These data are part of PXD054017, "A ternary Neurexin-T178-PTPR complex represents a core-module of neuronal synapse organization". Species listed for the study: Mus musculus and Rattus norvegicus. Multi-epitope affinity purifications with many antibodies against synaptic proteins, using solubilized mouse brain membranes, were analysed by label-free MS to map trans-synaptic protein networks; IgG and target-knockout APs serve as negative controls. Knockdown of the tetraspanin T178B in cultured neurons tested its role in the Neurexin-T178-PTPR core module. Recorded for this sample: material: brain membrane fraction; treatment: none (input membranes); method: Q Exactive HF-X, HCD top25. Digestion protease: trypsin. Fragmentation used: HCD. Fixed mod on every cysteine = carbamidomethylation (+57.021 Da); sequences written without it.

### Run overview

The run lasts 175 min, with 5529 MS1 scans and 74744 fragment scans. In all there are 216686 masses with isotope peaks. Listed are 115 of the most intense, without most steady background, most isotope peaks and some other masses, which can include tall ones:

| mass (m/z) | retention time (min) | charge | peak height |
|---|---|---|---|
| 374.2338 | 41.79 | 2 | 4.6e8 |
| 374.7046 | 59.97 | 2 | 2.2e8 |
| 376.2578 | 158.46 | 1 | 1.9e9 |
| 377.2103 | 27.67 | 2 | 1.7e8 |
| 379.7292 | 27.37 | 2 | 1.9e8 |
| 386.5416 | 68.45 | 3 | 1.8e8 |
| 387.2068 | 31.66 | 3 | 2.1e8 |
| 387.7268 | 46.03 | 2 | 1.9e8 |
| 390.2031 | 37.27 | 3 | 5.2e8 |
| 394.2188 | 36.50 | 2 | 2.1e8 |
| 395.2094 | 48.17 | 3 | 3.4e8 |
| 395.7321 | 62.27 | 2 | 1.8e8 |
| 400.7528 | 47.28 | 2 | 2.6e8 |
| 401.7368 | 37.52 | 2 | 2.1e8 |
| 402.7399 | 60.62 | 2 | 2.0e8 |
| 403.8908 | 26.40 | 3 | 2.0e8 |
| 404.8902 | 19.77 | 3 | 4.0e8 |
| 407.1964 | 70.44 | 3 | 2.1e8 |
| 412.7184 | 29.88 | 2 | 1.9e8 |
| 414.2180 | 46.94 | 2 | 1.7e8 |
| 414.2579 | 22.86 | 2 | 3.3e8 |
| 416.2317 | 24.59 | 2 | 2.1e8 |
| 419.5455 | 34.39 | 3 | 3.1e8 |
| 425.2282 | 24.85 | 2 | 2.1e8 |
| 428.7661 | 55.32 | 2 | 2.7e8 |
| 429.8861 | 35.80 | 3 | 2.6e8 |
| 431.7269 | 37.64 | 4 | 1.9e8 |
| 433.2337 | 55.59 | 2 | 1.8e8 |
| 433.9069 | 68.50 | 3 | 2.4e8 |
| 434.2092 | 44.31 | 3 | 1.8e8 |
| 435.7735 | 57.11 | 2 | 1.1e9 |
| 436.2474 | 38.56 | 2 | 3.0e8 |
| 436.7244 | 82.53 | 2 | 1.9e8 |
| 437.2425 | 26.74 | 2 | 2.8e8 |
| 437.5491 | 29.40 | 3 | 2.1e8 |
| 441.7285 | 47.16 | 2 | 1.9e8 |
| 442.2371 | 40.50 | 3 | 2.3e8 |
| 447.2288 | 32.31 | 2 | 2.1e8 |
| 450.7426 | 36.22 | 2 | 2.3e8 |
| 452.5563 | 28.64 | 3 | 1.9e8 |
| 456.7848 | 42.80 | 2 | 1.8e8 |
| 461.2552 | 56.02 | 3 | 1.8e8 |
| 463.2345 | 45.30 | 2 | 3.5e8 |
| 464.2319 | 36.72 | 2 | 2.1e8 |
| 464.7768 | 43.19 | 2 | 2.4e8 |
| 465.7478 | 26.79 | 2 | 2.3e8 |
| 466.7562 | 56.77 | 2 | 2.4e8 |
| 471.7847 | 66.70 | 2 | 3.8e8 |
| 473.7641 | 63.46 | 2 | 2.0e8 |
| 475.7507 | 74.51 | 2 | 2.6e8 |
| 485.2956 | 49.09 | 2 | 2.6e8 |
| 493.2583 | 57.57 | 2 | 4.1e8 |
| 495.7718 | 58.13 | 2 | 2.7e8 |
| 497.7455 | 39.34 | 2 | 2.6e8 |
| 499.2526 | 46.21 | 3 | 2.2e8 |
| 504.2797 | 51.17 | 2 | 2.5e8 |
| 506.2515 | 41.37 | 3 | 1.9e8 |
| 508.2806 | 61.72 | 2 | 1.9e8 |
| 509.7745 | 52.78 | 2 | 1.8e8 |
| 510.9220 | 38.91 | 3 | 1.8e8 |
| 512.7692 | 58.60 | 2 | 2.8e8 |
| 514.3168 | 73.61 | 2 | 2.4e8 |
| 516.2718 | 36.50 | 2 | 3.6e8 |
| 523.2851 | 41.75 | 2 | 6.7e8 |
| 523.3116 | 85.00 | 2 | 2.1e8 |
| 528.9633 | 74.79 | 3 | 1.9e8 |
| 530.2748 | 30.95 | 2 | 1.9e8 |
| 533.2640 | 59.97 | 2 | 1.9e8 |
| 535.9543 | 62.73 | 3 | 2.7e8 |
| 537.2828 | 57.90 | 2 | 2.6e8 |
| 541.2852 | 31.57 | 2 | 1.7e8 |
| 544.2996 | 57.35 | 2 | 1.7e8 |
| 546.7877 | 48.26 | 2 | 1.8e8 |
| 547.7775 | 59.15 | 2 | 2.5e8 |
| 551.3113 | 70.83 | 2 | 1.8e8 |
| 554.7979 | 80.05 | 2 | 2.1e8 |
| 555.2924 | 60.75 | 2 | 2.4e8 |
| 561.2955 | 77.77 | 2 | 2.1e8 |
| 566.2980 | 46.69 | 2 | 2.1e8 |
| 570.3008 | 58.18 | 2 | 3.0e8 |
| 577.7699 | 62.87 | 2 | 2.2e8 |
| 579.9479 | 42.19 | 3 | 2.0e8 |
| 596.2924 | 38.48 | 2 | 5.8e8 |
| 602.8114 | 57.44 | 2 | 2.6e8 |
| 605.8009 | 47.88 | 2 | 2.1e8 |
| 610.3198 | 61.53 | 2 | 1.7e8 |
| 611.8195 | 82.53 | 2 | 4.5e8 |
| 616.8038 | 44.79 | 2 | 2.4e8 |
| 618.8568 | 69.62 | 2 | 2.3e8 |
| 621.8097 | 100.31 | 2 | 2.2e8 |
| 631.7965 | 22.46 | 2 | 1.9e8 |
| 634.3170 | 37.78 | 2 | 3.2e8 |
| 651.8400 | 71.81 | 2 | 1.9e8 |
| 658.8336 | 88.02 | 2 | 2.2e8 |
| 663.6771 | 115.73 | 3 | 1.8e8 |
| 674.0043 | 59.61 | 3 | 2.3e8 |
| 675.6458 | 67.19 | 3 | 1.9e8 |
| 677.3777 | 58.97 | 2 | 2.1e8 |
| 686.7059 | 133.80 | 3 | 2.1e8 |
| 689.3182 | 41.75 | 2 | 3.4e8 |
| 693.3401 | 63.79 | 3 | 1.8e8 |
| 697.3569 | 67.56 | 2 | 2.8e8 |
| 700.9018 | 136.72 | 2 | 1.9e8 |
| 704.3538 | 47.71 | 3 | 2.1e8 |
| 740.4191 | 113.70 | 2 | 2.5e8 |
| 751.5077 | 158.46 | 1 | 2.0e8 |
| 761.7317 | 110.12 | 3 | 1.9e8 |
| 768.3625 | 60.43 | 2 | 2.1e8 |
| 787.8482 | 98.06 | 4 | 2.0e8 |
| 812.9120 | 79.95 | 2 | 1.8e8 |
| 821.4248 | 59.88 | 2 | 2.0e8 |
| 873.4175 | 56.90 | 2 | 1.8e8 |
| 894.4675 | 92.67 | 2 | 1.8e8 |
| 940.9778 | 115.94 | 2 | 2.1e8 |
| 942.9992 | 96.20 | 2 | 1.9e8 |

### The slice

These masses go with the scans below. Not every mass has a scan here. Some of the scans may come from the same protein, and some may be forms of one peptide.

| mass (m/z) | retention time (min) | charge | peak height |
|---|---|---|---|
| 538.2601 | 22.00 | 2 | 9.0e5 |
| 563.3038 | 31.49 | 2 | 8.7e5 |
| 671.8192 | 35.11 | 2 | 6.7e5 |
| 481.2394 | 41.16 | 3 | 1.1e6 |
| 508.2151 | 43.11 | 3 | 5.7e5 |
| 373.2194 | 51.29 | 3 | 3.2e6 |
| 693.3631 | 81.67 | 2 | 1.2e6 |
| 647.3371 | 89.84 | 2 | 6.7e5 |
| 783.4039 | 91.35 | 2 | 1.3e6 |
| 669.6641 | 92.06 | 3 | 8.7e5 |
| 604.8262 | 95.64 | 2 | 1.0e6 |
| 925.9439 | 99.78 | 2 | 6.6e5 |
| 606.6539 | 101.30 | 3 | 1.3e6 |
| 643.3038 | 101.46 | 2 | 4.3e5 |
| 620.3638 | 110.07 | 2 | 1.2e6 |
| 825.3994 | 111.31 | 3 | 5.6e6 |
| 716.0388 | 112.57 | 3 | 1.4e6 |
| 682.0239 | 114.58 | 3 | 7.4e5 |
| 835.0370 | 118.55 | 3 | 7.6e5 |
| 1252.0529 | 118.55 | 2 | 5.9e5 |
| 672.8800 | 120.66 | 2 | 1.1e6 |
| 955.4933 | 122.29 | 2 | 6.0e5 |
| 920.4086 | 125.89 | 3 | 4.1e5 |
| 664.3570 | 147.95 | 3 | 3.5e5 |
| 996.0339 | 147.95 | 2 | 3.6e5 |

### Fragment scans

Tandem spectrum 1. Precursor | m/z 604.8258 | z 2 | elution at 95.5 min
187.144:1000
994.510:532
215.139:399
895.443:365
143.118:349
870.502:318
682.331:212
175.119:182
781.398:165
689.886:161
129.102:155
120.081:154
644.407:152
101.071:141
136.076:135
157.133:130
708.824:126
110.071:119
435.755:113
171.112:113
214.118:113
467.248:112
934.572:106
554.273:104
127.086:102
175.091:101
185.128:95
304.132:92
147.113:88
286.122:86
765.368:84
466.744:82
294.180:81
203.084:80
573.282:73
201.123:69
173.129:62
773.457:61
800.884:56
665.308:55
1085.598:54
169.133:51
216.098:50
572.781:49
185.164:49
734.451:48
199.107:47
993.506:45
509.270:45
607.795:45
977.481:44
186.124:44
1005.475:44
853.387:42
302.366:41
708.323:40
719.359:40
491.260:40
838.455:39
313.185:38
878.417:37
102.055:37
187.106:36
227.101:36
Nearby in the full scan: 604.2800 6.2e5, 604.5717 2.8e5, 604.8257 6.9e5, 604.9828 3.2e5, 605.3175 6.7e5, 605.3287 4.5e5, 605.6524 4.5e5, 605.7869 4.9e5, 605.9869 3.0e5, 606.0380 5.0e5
What each peak is: 175.12 y(1) +R, 554.27 y(4) +TMF, 682.33 y(5) +Q, 781.40 y(6) +V, 895.44 y(7) +N, 994.51 y(8) +V, 215.14 b(2) +TI, 665.31 y(5)-17, 878.42 y(7)-17, 977.48 y(8)-17, 187.14 a(2), 186.12 int. VN-28, 214.12 int. VN, 313.19 int. VNV, 101.07 immonium Q, 120.08 immonium F
Likeliest peptide: TIVNVQTMFR
P(correct): 0.99
Also possible: n/a

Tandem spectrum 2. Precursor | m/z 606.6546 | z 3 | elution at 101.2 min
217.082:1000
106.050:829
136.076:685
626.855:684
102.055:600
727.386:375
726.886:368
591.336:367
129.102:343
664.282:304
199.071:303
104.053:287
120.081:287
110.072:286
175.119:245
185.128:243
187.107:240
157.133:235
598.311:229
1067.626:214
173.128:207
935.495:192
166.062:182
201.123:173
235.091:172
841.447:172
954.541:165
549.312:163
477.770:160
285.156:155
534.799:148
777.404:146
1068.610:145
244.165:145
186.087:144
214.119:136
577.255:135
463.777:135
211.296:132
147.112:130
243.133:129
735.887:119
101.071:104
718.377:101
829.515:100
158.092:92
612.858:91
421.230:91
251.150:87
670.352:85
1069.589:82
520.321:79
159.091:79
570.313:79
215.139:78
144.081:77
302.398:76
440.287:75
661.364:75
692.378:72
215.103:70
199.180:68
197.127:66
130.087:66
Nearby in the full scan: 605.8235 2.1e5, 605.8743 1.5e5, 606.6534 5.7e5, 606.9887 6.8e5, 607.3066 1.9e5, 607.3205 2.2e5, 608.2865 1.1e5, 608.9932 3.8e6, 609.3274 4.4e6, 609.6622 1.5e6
What each peak is: 106.05 y(1) +S, 235.09 y(2) +E, 185.13 b(2) +LA, 841.45 b(7), 421.23 b(7)^2, 954.54 b(8) +L, 477.77 b(8)^2, 1067.63 b(9) +I, 591.34 b(10)^2 +N, 626.86 b(11)^2 +A, 692.38 b(12)^2 +M, 735.89 b(13)^2 +S, 217.08 y(2)-18, 726.89 b(13)-18^2, 727.39 b(13)-17^2, 157.13 a(2), 158.09 int. NA-28, 173.13 int. SI-28, 186.09 int. NA, 201.12 int. SI, 215.14 int. IE-28, 243.13 int. IE, 251.15 int. HL, 102.06 immonium E, 104.05 immonium M, 110.07 immonium H, 136.08 immonium Y
Likeliest peptide: LAYKVEHLINAMSIES
P(correct): 0.99
Also possible: n/a

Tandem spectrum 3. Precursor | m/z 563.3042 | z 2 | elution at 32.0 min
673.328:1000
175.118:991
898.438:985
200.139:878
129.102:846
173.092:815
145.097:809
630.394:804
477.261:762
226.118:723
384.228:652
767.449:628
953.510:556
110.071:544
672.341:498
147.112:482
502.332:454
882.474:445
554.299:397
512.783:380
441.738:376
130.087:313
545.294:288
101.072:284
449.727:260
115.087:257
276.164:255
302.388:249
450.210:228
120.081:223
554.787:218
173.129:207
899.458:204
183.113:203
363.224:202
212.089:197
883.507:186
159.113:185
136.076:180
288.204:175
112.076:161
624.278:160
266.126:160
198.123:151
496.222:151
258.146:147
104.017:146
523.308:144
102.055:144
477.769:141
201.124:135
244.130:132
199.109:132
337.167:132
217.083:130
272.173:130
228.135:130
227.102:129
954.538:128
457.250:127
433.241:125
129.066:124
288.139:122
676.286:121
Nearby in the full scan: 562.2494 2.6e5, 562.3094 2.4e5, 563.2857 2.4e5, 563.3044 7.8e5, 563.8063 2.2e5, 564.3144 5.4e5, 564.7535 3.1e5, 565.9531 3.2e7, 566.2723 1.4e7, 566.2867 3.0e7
What each peak is: 175.12 y(1) +R, 288.20 y(2) +L, 502.33 y(4) +TI, 630.39 y(5) +Q, 767.45 y(6) +H, 384.23 y(6)^2, 882.47 y(7) +D, 441.74 y(7)^2, 953.51 y(8) +A, 477.26 y(8)^2, 512.78 y(9)^2 +A, 173.09 b(2) +TA, 244.13 b(3) +A, 496.22 b(5) +DH, 624.28 b(6) +Q, 226.12 b(3)-18, 145.10 a(2), 554.30 parent-18^2, 554.79 parent-17^2, 266.13 int. HQ, 101.07 immonium Q, 110.07 immonium H, 477.77 y(8)^2 iso1
Likeliest peptide: TAADHQTILR
P(correct): 0.99
Also possible: n/a

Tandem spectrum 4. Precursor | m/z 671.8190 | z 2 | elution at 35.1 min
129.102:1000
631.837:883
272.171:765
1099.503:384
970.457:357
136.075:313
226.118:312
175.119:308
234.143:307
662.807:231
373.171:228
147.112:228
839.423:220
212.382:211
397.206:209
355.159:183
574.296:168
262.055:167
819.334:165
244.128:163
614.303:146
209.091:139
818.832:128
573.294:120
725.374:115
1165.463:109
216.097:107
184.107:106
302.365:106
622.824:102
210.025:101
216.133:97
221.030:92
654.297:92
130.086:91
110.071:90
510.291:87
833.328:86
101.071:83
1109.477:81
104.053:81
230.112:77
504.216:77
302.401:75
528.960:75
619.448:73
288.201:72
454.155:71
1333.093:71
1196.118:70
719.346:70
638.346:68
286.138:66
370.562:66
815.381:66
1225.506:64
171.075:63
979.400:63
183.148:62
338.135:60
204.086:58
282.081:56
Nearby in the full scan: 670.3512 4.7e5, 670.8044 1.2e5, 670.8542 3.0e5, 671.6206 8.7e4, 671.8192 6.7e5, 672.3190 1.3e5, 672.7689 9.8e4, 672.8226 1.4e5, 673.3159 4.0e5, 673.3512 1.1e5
What each peak is: 147.11 y(1) +K, 234.14 y(2) +S, 397.21 y(3) +Y, 510.29 y(4) +L, 638.35 y(5) +Q, 725.37 y(6) +S, 839.42 y(7) +N, 970.46 y(8) +M, 1099.50 y(9) +E, 614.30 y(10)^2 +K, 244.13 b(2) +DK, 373.17 b(3) +E, 504.22 b(4) +M, 833.33 b(7) +NSQ, 1109.48 b(9) +LY, 129.10 y(1)-18, 130.09 y(1)-17, 226.12 b(2)-18, 355.16 b(3)-18, 216.13 a(2), 662.81 parent-18^2, 101.07 immonium Q, 104.05 immonium M, 136.08 immonium Y
Likeliest peptide: DKEMNSQLYSK
P(correct): 0.99
Also possible: n/a

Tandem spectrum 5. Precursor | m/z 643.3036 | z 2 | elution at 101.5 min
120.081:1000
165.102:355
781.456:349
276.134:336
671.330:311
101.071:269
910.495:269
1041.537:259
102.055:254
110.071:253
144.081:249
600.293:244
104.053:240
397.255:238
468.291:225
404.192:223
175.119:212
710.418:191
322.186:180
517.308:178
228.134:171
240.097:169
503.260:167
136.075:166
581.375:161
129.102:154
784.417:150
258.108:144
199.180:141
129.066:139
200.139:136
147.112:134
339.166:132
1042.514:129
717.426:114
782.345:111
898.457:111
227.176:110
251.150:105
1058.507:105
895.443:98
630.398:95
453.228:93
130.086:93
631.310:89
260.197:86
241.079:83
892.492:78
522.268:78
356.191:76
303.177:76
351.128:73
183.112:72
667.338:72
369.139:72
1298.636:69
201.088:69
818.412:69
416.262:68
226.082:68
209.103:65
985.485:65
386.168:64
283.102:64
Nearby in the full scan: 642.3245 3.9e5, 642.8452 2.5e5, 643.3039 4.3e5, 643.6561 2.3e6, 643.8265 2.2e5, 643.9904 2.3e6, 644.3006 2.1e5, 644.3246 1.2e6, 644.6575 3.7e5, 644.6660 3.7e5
What each peak is: 175.12 y(1) +R, 322.19 y(2) +F, 453.23 y(3) +M, 600.29 y(4) +F, 671.33 y(5) +A, 784.42 y(6) +L, 898.46 y(7) +N, 985.49 y(8) +S, 1042.51 y(9) +G, 226.08 b(2)-18, 283.10 b(3)-18, 102.06 a(1), 104.05 immonium M, 120.08 immonium F
Likeliest peptide: ENGSNLAFMFR
P(correct): 0.99
Also possible: n/a
Another precursor seems to contribute: FQQVQEQMEAEIAHLK/3 at m/z 643.66, with 147.11 y(1), 260.20 y(2), 276.13 b(2), 397.26 y(3), 404.19 b(3), 468.29 y(4), 503.26 b(4), 581.38 y(5), 631.31 b(5), 710.42 y(6), 781.46 y(7), 910.50 y(8), 1041.54 y(9), 1298.64 y(11)

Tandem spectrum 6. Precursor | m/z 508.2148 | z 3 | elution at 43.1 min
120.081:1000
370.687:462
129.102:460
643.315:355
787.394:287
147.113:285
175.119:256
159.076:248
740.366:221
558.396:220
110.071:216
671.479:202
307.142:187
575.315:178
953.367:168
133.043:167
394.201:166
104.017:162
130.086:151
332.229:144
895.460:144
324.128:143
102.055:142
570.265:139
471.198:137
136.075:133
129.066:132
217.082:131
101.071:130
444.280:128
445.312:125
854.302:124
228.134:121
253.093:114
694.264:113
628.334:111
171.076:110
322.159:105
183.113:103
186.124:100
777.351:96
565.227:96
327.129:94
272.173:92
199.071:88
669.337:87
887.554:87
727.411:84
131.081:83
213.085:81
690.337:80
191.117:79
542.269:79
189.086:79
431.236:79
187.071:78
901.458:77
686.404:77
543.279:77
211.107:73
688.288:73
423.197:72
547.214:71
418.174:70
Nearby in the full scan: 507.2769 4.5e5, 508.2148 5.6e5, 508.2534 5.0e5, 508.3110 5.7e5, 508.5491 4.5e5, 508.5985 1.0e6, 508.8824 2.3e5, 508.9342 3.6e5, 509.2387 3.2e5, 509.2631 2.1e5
What each peak is: 147.11 y(1) +K, 307.14 y(2) +C, 565.23 y(4) +EE, 694.26 y(5) +E, 854.30 y(6) +C, 953.37 y(7) +V, 688.29 y(11)^2, 471.20 b(4), 570.27 b(5) +V, 669.34 b(6) +V, 129.10 y(1)-18, 130.09 y(1)-17, 418.17 y(3)-18, 547.21 y(4)-18, 191.12 a(2), 542.27 a(5), 324.13 int. ADH, 423.20 int. ADHV, 102.06 immonium E, 110.07 immonium H, 120.08 immonium F, 133.04 immonium C(cam)
Likeliest peptide: FADHVVCEEECK
P(correct): 0.99
Also possible: n/a

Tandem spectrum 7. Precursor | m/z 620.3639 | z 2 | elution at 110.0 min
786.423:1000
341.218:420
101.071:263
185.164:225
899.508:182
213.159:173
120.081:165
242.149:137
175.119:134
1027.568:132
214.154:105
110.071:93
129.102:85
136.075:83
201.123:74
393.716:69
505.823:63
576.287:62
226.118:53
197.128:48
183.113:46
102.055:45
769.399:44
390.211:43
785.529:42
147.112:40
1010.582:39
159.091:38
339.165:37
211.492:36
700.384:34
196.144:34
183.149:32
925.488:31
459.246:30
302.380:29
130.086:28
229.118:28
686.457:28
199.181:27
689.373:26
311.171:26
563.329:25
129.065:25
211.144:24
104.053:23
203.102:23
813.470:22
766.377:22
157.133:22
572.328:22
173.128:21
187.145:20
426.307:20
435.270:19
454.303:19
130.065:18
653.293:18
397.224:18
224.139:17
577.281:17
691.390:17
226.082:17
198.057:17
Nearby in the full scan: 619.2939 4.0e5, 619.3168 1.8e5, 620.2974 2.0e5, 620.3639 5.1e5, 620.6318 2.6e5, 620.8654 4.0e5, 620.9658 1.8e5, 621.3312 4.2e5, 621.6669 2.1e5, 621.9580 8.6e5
What each peak is: 175.12 y(1) +R, 390.21 y(3) +SQ, 576.29 y(4) +W, 689.37 y(5) +L, 786.42 y(6) +P, 393.72 y(6)^2, 899.51 y(7) +I, 1027.57 y(8) +Q, 213.16 b(2) +VL, 341.22 b(3) +Q, 454.30 b(4) +I, 769.40 y(6)-17, 185.16 a(2), 426.31 a(4), 183.15 int. IP-28, 211.14 int. IP, 214.15 int. LQ-28, 242.15 int. LQ, 397.22 int. PLW, 101.07 immonium Q, 159.09 immonium W, 577.28 y(4) iso1
Likeliest peptide: VLQIPLWSQR
P(correct): 0.99
Also possible: n/a

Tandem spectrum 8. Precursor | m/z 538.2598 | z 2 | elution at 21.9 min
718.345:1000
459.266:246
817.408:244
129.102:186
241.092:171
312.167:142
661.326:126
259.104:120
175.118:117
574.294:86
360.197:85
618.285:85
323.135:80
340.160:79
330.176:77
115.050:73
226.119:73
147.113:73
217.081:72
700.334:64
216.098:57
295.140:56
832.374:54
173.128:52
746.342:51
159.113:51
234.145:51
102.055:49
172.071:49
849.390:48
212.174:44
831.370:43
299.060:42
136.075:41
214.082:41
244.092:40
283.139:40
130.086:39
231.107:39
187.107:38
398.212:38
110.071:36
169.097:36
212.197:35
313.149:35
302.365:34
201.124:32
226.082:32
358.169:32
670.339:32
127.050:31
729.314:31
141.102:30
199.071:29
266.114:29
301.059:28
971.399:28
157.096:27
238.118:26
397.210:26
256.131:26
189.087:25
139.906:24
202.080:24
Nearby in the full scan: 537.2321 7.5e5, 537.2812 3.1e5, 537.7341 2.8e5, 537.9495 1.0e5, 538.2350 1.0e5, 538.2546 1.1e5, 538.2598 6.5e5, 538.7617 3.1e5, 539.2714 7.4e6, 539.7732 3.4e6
What each peak is: 175.12 y(1) +R, 360.20 y(3) +GQ, 459.27 y(4) +V, 574.29 y(5) +D, 661.33 y(6) +S, 718.35 y(7) +G, 817.41 y(8) +V, 115.05 b(2) +GG, 172.07 b(3) +G, 259.10 b(4) +S, 358.17 b(5) +V, 700.33 y(7)-18, 241.09 b(4)-18, 340.16 b(5)-18, 231.11 a(4), 330.18 a(5), 129.10 int. VG-28, 157.10 int. VG, 159.11 int. SV-28, 169.10 int. SV-18, 187.11 int. SV, 202.08 int. GGS
Likeliest peptide: GGGSVGSDVGQR
P(correct): 0.99
Also possible: n/a

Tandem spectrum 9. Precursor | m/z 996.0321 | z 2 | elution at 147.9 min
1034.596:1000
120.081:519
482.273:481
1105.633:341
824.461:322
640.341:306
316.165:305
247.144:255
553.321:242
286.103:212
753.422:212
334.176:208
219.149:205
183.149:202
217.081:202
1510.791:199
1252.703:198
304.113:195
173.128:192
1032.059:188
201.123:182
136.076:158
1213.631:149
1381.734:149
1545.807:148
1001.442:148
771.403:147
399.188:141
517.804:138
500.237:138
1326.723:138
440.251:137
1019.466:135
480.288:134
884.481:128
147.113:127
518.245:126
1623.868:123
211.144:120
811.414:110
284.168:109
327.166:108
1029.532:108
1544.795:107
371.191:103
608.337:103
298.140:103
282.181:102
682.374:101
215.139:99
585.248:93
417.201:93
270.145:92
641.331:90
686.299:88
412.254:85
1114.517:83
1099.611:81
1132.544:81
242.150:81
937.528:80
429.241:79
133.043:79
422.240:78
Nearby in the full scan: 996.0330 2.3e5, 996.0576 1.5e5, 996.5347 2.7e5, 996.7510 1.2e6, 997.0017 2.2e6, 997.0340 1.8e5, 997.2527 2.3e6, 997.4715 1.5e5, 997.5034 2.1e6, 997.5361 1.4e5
What each peak is: 147.11 y(1) +K, 480.29 y(4) +SFV, 608.34 y(5) +Q, 771.40 y(6) +Y, 884.48 y(7) +L, 1213.63 y(10) +DTL, 1326.72 y(11) +L, 1544.80 y(13) +SM, 247.14 b(2) +VF, 334.18 b(3) +S, 316.17 b(3)-18, 429.24 b(4)-18, 219.15 a(2), 120.08 immonium F, 136.08 immonium Y, 1545.81 y(13) iso1
Likeliest peptide: VFSISMLDTLLYQSFVK
P(correct): 0.99
Also possible: n/a

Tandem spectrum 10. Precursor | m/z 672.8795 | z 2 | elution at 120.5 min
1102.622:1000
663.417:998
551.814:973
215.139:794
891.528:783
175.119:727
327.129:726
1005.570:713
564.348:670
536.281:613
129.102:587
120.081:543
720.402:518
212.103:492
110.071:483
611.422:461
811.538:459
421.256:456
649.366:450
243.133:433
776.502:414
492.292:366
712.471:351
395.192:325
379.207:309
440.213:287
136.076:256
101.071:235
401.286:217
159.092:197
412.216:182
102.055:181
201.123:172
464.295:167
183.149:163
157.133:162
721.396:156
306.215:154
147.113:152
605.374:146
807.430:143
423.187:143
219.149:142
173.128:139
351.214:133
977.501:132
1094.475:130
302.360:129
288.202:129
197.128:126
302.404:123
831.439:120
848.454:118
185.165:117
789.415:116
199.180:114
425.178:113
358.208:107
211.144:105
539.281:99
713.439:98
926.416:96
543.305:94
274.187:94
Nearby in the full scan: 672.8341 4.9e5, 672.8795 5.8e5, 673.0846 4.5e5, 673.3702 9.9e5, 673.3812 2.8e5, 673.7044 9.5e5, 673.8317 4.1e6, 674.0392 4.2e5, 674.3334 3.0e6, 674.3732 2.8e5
What each peak is: 175.12 y(1) +R, 288.20 y(2) +I, 401.29 y(3) +L, 564.35 y(4) +Y, 663.42 y(5) +V, 776.50 y(6) +I, 891.53 y(7) +D, 1005.57 y(8) +N, 1102.62 y(9) +P, 551.81 y(9)^2, 243.13 b(2) +LE, 543.31 y(9)-17^2, 215.14 a(2), 212.10 int. PN, 327.13 int. PND, 440.21 int. PNDI, 539.28 int. PNDIV, 102.06 immonium E, 136.08 immonium Y
Likeliest peptide: LEPNDIVYLIR
P(correct): 0.99
Also possible: n/a
Another precursor seems to contribute: FVKWDDDSTIVTPIILR/3 at m/z 673.37, with 611.42 y(5), 712.47 y(6), 811.54 y(7), 1094.48 b(9)

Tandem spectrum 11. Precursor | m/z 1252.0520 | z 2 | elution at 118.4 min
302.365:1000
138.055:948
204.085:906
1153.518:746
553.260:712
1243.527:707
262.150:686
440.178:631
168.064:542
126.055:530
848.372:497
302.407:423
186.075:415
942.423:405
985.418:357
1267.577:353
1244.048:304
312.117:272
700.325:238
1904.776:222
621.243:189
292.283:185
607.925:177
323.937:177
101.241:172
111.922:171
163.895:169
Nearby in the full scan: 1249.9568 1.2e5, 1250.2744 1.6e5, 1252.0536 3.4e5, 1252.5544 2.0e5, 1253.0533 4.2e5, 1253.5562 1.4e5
What each peak is: 262.15 y(2) +SR, 621.24 y(5) +EDD, 848.37 y(7) +NI, 985.42 y(8) +H, 1153.52 y(10) +PA, 1267.58 y(11) +N, 312.12 b(3) +[-17.0265]-QAE, 440.18 b(4) +Q, 553.26 b(5) +L, 700.33 b(6) +F, 942.42 b(8) +NQ, 1243.53 parent-17^2, 1244.05 parent-17^2 iso1
Likeliest peptide: [-17.0265]-QAEQLFNQMYNPAHNIEDDSR
P(correct): 0.99
Also possible: n/a

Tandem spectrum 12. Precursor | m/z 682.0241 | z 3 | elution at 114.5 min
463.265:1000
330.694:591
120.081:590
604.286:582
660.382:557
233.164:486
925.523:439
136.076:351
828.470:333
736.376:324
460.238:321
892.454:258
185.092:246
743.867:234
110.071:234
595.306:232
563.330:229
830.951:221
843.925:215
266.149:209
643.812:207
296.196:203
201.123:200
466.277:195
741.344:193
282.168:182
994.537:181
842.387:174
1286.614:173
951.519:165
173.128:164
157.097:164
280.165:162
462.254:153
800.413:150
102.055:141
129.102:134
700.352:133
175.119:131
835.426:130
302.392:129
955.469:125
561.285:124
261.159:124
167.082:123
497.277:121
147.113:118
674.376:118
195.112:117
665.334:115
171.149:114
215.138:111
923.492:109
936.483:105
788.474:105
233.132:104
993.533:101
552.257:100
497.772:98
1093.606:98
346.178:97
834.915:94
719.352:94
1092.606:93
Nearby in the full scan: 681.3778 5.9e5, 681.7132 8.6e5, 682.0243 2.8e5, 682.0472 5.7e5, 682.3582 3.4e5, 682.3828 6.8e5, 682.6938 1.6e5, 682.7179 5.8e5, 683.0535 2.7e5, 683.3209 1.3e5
What each peak is: 175.12 y(1) +R, 604.29 y(5), 741.34 y(6) +H, 842.39 y(7) +T, 955.47 y(8) +L, 1286.61 y(11) +TTE, 643.81 y(11)^2, 700.35 y(12)^2 +I, 743.87 y(13)^2 +S, 800.41 y(14)^2 +L, 843.93 y(15)^2 +S, 892.45 y(16)^2 +P, 595.31 y(16)^3, 261.16 b(2) +LF, 834.92 y(15)-18^2, 233.16 a(2), 102.06 immonium E, 110.07 immonium H, 120.08 immonium F, 835.43 y(15)-18^2 iso1
Likeliest peptide: LFPSLSITTELTHPSNMR
P(correct): 0.99
Also possible: n/a
Another precursor seems to contribute: VTLAPPWNGLAPPAPPPPPR/3 at m/z 682.38, with 201.12 b(2), 466.28 y(4), 563.33 y(5), 660.38 y(6), 828.47 y(8), 925.52 y(9), 936.48 b(9)

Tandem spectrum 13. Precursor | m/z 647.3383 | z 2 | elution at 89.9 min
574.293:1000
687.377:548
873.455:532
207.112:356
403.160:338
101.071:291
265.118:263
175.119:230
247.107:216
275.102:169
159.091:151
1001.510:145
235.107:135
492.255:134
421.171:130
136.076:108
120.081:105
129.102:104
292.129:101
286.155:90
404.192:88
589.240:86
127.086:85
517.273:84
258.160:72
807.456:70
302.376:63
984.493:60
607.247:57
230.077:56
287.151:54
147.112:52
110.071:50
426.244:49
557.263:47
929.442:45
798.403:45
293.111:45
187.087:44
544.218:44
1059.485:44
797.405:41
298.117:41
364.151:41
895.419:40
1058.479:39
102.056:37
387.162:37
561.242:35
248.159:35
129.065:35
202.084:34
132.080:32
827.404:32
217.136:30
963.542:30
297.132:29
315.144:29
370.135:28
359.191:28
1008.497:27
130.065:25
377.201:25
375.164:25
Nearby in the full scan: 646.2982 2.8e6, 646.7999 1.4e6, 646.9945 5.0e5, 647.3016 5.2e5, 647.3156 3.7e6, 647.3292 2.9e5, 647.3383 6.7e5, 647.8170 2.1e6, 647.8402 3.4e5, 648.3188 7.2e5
What each peak is: 147.11 y(1) +K, 292.13 b(2) +QY, 421.17 b(3) +E, 574.29 b(9)^2, 129.10 y(1)-18, 275.10 b(2)-17, 403.16 b(3)-18, 1001.51 b(8)-18, 101.07 a(1), 102.06 immonium E, 136.08 immonium Y
Likeliest peptide: QYEEDILKQK
P(correct): 0.90
Also possible: n/a

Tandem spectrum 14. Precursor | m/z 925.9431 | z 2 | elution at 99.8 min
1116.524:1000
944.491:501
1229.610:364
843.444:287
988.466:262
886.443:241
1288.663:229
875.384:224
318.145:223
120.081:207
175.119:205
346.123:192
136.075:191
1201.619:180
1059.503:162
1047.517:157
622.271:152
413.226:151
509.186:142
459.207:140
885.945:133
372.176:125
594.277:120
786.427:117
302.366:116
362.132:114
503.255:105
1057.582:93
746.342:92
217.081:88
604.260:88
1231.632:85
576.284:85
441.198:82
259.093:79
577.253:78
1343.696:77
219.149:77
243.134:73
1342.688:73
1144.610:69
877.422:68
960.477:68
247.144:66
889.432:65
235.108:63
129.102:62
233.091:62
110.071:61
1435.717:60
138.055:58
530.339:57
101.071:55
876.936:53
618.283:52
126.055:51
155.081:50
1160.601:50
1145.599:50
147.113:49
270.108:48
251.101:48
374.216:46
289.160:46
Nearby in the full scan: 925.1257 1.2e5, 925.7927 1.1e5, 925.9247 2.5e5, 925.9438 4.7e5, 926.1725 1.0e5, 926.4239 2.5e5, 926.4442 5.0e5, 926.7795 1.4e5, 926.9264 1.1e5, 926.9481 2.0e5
What each peak is: 175.12 y(1) +R, 374.22 y(3) +QA, 503.26 y(4) +E, 618.28 y(5) +D, 746.34 y(6) +Q, 875.38 y(7) +E, 988.47 y(8) +L, 1059.50 y(9) +A, 1116.52 y(10) +G, 1229.61 y(11) +I, 1342.69 y(12) +L, 251.10 b(2) +YS, 509.19 b(4) +EE, 622.27 b(5) +L, 233.09 b(2)-18, 362.13 b(3)-18, 604.26 b(5)-18, 594.28 a(5), 346.12 int. SEE, 372.18 int. EEL, 459.21 int. SEEL, 101.07 immonium Q, 136.08 immonium Y, 1343.70 y(12) iso1
Likeliest peptide: YSEELIGALEQDEQAR
P(correct): 0.99
Also possible: n/a

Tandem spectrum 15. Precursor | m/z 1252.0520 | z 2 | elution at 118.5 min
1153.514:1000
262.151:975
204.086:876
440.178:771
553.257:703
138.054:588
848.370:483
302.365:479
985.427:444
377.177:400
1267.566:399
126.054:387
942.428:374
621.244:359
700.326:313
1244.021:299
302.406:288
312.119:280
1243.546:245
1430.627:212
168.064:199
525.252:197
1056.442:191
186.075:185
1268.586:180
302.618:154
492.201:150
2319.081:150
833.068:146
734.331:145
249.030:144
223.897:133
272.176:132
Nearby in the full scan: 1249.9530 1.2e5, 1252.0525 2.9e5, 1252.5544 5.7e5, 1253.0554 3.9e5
Same precursor as scan 11 and at about the same time. The peaks in common include that scan's b(6), b(8), y(2), y(5), y(7), y(8), y(10) and y(11).
What each peak is: 262.15 y(2) +SR, 377.18 y(3) +D, 492.20 y(4) +D, 621.24 y(5) +E, 734.33 y(6) +I, 848.37 y(7) +N, 985.43 y(8) +H, 1153.51 y(10) +PA, 1267.57 y(11) +N, 1430.63 y(12) +Y, 312.12 b(3) +[-17.0265]-QAE, 440.18 b(4) +Q, 553.26 b(5) +L, 700.33 b(6) +F, 942.43 b(8) +NQ, 1243.55 parent-17^2, 1268.59 y(11) iso1
Likeliest peptide: [-17.0265]-QAEQLFNQMYNPAHNIEDDSR
P(correct): 0.99
Also possible: n/a

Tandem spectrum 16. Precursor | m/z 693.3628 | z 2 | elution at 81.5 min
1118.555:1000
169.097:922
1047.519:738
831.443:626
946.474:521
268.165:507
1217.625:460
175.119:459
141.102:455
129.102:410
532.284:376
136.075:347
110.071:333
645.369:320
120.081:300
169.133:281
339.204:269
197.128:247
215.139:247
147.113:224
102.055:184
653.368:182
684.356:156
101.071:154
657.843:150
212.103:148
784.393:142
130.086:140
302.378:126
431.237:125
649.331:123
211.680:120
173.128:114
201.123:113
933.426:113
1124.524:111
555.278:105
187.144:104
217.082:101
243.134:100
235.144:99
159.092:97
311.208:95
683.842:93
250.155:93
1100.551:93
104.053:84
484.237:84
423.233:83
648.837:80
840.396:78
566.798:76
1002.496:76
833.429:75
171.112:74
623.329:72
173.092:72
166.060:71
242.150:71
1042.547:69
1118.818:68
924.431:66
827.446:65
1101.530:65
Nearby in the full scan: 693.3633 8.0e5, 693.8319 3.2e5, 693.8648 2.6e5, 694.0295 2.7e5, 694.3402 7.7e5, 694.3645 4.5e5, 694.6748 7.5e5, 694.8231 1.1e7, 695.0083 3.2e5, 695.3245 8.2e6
What each peak is: 175.12 y(1) +R, 431.24 y(3) +QQ, 532.28 y(4) +T, 645.37 y(5) +I, 831.44 y(6) +W, 946.47 y(7) +D, 1047.52 y(8) +T, 1118.56 y(9) +A, 1217.63 y(10) +V, 657.84 y(11)^2 +P, 169.10 b(2) +AP, 268.17 b(3) +V, 339.20 b(4) +A, 555.28 b(6) +TD, 1100.55 y(9)-18, 1101.53 y(9)-17, 648.84 y(11)-18^2, 649.33 y(11)-17^2, 250.16 b(3)-18, 141.10 a(2), 311.21 a(4), 684.36 parent-18^2, 169.13 int. PV-28, 171.11 int. VA, 173.09 int. AT, 187.14 int. IT-28, 197.13 int. PV, 215.14 int. IT, 217.08 int. TD, 484.24 int. PVATD, 101.07 immonium Q, 159.09 immonium W
Likeliest peptide: APVATDWITQQR
P(correct): 0.99
Also possible: n/a

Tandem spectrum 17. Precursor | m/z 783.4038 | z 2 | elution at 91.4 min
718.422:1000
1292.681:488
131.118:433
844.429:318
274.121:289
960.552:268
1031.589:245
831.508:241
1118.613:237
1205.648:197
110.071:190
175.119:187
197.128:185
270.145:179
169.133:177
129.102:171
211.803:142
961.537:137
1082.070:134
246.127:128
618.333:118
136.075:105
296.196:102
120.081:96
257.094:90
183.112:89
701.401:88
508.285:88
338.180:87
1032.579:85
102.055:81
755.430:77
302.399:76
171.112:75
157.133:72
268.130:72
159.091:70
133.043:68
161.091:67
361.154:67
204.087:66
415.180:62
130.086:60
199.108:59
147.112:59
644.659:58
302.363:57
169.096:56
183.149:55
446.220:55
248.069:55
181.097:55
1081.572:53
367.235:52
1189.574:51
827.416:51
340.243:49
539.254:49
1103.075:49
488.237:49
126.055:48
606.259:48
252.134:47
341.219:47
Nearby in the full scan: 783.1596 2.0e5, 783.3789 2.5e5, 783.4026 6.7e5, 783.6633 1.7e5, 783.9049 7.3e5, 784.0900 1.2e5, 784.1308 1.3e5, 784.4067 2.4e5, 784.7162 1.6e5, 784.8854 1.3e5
What each peak is: 175.12 y(1) +R, 338.18 y(2) +Y, 508.29 y(4) +GI, 718.42 y(6) +PI, 831.51 y(7) +I, 960.55 y(8) +E, 1031.59 y(9) +A, 1118.61 y(10) +S, 1205.65 y(11) +S, 1292.68 y(12) +S, 274.12 b(2) +LC, 361.15 b(3) +S, 606.26 b(6) +SSA, 701.40 y(6)-17, 246.13 a(2), 171.11 int. IG, 248.07 int. CS, 102.06 immonium E, 133.04 immonium C(cam), 136.08 immonium Y, 1032.58 y(9) iso1
Likeliest peptide: LCSSSAEIPIGIYR
P(correct): 0.99
Also possible: n/a

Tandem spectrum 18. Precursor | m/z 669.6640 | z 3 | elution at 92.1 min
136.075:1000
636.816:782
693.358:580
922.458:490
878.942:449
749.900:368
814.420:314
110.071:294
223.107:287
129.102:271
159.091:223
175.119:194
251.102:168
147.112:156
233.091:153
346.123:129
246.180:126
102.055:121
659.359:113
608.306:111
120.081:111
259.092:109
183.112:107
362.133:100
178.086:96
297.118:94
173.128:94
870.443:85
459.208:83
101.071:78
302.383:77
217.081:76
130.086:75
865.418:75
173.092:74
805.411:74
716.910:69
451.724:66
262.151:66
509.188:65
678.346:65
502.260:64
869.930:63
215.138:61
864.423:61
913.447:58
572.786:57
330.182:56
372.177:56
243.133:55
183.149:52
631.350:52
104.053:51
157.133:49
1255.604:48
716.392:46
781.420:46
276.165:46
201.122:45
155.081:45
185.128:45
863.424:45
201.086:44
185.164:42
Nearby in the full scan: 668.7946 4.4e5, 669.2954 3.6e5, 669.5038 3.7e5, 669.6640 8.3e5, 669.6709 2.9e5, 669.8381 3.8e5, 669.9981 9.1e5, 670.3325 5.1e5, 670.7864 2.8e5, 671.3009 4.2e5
Against scan 14, this peptide measures about 156.10 Da heavier. The peaks in common include scan 14's b(2), b(4) and y(1). Shifted by that mass: scan 14's y(4) to 659.36 (y(5) here).
What each peak is: 175.12 y(1) +R, 659.36 y(5), 330.18 y(5)^2, 451.72 y(7)^2 +QD, 572.79 y(9)^2 +LE, 608.31 y(10)^2 +A, 636.82 y(11)^2 +G, 693.36 y(12)^2 +I, 749.90 y(13)^2 +L, 814.42 y(14)^2 +E, 878.94 y(15)^2 +E, 922.46 y(16)^2 +S, 251.10 b(2) +YS, 509.19 b(4) +EE, 1255.60 y(11)-17, 805.41 y(14)-18^2, 869.93 y(15)-18^2, 913.45 y(16)-18^2, 233.09 b(2)-18, 362.13 b(3)-18, 223.11 a(2), 157.13 int. AL-28, 185.13 int. AL, 215.14 int. EL-28, 217.08 int. SE, 243.13 int. EL, 259.09 int. EE, 346.12 int. SEE, 372.18 int. EEL, 459.21 int. SEEL, 101.07 immonium Q, 102.06 immonium E, 136.08 immonium Y, 870.44 y(15)-18^2 iso1
Likeliest peptide: YSEELIGALEQDEQARR
P(correct): 0.99
Also possible: n/a

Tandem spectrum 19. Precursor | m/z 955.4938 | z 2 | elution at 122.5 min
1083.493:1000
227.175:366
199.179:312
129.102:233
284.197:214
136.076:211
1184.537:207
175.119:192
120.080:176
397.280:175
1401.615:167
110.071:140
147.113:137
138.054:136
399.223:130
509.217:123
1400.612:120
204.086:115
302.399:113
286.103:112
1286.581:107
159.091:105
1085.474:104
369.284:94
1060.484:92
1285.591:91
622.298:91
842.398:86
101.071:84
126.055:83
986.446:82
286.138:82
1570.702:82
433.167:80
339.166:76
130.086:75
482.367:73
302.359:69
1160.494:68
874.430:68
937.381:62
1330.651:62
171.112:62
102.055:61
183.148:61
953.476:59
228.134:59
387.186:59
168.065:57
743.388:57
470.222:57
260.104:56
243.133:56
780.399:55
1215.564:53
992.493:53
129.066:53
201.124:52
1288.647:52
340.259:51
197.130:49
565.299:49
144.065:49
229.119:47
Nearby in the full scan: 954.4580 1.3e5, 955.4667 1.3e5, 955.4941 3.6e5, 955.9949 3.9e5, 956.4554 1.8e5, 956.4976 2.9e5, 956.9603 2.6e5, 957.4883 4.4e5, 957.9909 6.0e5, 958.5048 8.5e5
What each peak is: 147.11 y(1) +K, 509.22 y(4) +CAM, 622.30 y(5) +L, 842.40 y(7) +GY, 986.45 y(9) +GS, 1083.49 y(10) +P, 1184.54 y(11) +T, 1285.59 y(12) +T, 1400.61 y(13) +D, 1570.70 y(15) +GL, 227.18 b(2) +LL, 340.26 b(3) +L, 397.28 b(4) +G, 129.10 y(1)-18, 130.09 y(1)-17, 199.18 a(2), 369.28 a(4), 171.11 int. LG, 201.12 int. LD-28, 229.12 int. LD, 284.20 int. LLG, 286.14 int. GLD, 387.19 int. GLDT, 399.22 int. LGLD, 136.08 immonium Y, 1286.58 y(12) iso1, 1401.62 y(13) iso1
Likeliest peptide: LLLGLDTTPGSGYLCAMK
P(correct): 0.99
Also possible: n/a

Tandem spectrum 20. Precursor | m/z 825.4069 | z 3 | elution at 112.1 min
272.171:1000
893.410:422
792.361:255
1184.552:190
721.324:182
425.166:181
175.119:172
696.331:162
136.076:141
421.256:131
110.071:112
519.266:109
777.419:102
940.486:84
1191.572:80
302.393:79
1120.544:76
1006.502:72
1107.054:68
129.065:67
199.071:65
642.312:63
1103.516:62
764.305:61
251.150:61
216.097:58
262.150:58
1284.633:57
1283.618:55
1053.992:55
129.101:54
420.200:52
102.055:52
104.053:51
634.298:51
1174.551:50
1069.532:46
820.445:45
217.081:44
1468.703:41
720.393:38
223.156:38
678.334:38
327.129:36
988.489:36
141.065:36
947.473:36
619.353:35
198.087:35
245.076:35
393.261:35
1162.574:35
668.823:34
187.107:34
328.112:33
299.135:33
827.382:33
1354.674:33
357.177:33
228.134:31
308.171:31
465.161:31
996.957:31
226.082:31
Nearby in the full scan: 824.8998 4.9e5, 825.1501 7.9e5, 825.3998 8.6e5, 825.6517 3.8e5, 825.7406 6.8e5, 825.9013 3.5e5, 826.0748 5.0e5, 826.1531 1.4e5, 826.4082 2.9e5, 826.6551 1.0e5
What each peak is: 175.12 y(1) +R, 420.20 y(3) +MN, 519.27 y(4) +V, 634.30 y(5) +D, 721.32 y(6) +S, 792.36 y(7) +A, 893.41 y(8) +T, 1006.50 y(9) +L, 1120.54 y(10) +N, 1191.57 y(11) +A, 251.15 b(2) +HL, 308.17 b(3) +G, 421.26 b(4) +L, 619.35 b(6) +PT, 720.39 b(7) +T, 777.42 b(8) +G, 940.49 b(9) +Y, 1069.53 b(10) +E, 1184.55 b(11) +D, 1283.62 b(12) +V, 642.31 b(12)^2, 1354.67 b(13) +A, 1468.70 b(14) +N, 988.49 y(9)-18, 1103.52 y(10)-17, 1174.55 y(11)-17, 668.82 b(13)-18^2, 223.16 a(2), 393.26 a(4), 217.08 int. ED-28, 228.13 int. NL, 245.08 int. ED, 357.18 int. PTTG, 465.16 int. GYED, 102.06 immonium E, 104.05 immonium M, 110.07 immonium H, 136.08 immonium Y, 1284.63 b(12) iso1
Likeliest peptide: HLGLPTTGYEDVANLTASDVMNR
P(correct): 0.99
Also possible: n/a

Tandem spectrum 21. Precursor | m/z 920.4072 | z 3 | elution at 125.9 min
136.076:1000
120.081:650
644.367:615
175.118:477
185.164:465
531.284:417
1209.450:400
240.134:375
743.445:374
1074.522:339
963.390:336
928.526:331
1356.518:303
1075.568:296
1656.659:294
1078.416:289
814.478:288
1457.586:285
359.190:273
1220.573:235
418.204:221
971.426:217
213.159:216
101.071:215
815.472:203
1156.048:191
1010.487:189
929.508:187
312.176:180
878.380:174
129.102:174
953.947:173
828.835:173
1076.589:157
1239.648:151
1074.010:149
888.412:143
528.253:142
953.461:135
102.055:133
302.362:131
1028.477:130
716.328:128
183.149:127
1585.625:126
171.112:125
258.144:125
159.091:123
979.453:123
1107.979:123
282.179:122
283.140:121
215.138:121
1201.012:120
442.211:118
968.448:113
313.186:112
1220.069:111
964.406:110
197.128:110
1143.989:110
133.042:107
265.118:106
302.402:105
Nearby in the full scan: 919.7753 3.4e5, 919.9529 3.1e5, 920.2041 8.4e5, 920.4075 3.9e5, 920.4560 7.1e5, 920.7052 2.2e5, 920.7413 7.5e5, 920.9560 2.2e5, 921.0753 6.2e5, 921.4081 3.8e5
What each peak is: 175.12 y(1) +R, 312.18 y(2) +H, 528.25 y(4) +SE, 716.33 y(6) +ST, 963.39 y(8) +SC, 1078.42 y(9) +D, 1209.45 y(10) +M, 1356.52 y(11) +F, 1457.59 y(12) +T, 1585.63 y(13) +Q, 1656.66 y(14) +A, 828.84 y(14)^2, 878.38 y(15)^2 +V, 971.43 y(17)^2 +SV, 1107.98 y(19)^2 +CL, 1201.01 y(21)^2 +DA, 258.14 b(3) +GSI, 359.19 b(4) +T, 240.13 b(3)-18, 101.07 immonium Q, 102.06 immonium E, 120.08 immonium F, 133.04 immonium C(cam), 964.41 y(8) iso1
Likeliest peptide: GSITDACLSVVAQTFMDSCSTSEHR
P(correct): 0.99
Also possible: n/a
Another precursor seems to contribute: LVEAAEEAHLKHEFDADLQYEYFNAVLINER/4 at m/z 919.96, with 213.16 b(2), 418.20 y(3), 531.28 y(4), 644.37 y(5), 743.45 y(6), 814.48 y(7), 928.53 y(8)

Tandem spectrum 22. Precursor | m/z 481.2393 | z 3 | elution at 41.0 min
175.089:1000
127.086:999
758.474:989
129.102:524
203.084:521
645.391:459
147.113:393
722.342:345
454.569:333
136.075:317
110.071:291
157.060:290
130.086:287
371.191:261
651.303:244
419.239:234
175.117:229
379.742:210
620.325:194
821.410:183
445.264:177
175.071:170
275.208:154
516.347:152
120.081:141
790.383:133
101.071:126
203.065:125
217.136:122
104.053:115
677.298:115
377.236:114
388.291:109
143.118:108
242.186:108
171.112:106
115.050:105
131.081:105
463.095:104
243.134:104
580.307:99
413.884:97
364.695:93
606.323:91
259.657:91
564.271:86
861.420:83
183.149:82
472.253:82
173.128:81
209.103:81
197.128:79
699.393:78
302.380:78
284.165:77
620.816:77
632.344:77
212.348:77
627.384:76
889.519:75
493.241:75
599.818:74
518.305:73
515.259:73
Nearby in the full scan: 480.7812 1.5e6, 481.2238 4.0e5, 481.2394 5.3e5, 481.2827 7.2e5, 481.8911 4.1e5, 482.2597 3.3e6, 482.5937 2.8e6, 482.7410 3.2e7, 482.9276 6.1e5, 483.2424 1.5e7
What each peak is: 175.12 y(1) +R, 564.27 y(5), 651.30 y(6) +S, 722.34 y(7) +A, 821.41 y(8) +V, 515.26 y(10)^2 +AH, 620.33 y(12)^2 +PL, 413.88 y(12)^3, 203.07 b(2) +SD, 175.07 a(2), 101.07 immonium Q, 110.07 immonium H
Likeliest peptide: SDPLAHVASSSQSR
P(correct): 0.99
Also possible: n/a
Another precursor seems to contribute: AMLEQLKK/2 at m/z 480.78, with 147.11 y(1), 203.08 b(2), 275.21 y(2), 388.29 y(3), 516.35 y(4), 645.39 y(5), 758.47 y(6), 889.52 y(7)

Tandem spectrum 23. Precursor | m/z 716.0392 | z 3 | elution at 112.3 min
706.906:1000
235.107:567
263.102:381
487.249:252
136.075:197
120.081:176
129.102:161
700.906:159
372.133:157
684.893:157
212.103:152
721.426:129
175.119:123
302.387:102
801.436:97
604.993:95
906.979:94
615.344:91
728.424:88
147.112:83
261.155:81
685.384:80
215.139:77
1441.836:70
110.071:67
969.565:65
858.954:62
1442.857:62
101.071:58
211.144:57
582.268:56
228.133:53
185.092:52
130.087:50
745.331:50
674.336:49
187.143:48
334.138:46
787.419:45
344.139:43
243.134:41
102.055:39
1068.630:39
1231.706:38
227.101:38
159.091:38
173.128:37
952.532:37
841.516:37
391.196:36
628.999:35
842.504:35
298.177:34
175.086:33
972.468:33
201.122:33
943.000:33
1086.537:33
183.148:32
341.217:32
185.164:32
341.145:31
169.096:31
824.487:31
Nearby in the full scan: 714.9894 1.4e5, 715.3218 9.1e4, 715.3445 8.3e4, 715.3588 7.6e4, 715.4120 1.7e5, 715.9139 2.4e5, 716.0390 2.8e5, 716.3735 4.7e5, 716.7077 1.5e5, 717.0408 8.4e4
What each peak is: 147.11 y(1) +K, 261.16 y(2) +N, 487.25 y(4) +PE, 615.34 y(5) +K, 728.42 y(6) +L, 841.52 y(7) +I, 969.57 y(8) +Q, 1068.63 y(9) +V, 1231.71 y(10) +Y, 1441.84 y(12) +PL, 721.43 y(12)^2, 801.44 y(13)^2 +C, 906.98 y(15)^2 +PN, 604.99 y(15)^3, 263.10 b(2) +DF, 334.14 b(3) +A, 129.10 y(1)-18, 130.09 y(1)-17, 824.49 y(7)-17, 952.53 y(8)-17, 235.11 a(2), 169.10 int. AP, 183.15 int. PL-28, 211.14 int. PL, 212.10 int. PN, 227.10 int. PE, 228.13 int. VQ, 341.15 int. PEN, 341.22 int. VQI, 372.13 int. PNC, 391.20 int. YVQ, 582.27 int. PNCPL, 745.33 int. PNCPLY, 101.07 immonium Q, 102.06 immonium E, 120.08 immonium F, 136.08 immonium Y, 1442.86 y(12) iso1
Likeliest peptide: DFAPNCPLYVQILKPENK
P(correct): 0.99
Also possible: n/a

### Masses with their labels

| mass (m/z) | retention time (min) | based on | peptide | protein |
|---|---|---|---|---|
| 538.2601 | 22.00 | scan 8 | GGGSVGSDVGQR | Kcnt1 |
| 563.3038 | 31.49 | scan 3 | TAADHQTILR | Kcnt1 |
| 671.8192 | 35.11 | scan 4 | DKEMNSQLYSK | Atp9b |
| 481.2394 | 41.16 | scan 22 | SDPLAHVASSSQSR | Kcnt1 |
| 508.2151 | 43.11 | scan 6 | FADHVVCEEECK | Kcnt1 |
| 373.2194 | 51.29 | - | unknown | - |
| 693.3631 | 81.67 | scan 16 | APVATDWITQQR | Kcnt1 |
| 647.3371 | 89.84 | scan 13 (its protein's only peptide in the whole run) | QYEEDILKQK | Ccdc66 (rests on one peptide) |
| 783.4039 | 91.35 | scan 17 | LCSSSAEIPIGIYR | Kcnt1 |
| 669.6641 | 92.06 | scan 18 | YSEELIGALEQDEQARR | Plxna2 |
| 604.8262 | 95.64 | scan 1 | TIVNVQTMFR | Kcnt1 |
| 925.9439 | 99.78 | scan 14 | YSEELIGALEQDEQAR | Plxna2 |
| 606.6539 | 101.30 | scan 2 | LAYKVEHLINAMSIES | Plxna2 |
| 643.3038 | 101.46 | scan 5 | ENGSNLAFMFR | Kcnt1 |
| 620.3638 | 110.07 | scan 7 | VLQIPLWSQR | Kcnt1 |
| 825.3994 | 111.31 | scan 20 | HLGLPTTGYEDVANLTASDVMNR | Kcnt1 |
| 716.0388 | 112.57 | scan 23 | DFAPNCPLYVQILKPENK | Kcnt1 (or a close relative) |
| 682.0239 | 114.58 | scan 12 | LFPSLSITTELTHPSNMR | Kcnt1 |
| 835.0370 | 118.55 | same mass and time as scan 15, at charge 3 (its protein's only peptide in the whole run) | [-17.0265]-QAEQLFNQMYNPAHNIEDDSR | Erc2 (rests on one peptide) |
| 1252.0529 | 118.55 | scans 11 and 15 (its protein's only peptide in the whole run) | [-17.0265]-QAEQLFNQMYNPAHNIEDDSR | Erc2 (rests on one peptide) |
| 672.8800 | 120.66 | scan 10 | LEPNDIVYLIR | Kcnt1 |
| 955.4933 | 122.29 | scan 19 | LLLGLDTTPGSGYLCAMK | Kcnt1 |
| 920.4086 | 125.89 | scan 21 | GSITDACLSVVAQTFMDSCSTSEHR | Plxna2 |
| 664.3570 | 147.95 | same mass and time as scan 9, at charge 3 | VFSISMLDTLLYQSFVK | Kcnt1 (or a close relative) |
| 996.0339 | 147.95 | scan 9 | VFSISMLDTLLYQSFVK | Kcnt1 (or a close relative) |

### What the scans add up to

- Scans 1, 3, 5, 6, 7, 8, 9, 10, 12, 16, 17, 19, 20, 22 and 23: 15 peptides of Potassium channel subfamily T member 1 (Kcnt1, Q6ZPR4). These scans cover residues 41-52, 386-395, 432-441, 447-464, 469-480, 868-895, 918-928, 936-952, 961-978, 996-1009, 1093-1104, 1126-1148 and 1179-1203 of its 1224 residues. 2 of the peptides could also come from a close relative.
- Scans 2, 14, 18 and 21: 4 peptides of Plexin-A2 (Plxna2, P70207). These scans cover residues 1764-1788, 1860-1876 and 1879-1894 of its 1894 residues.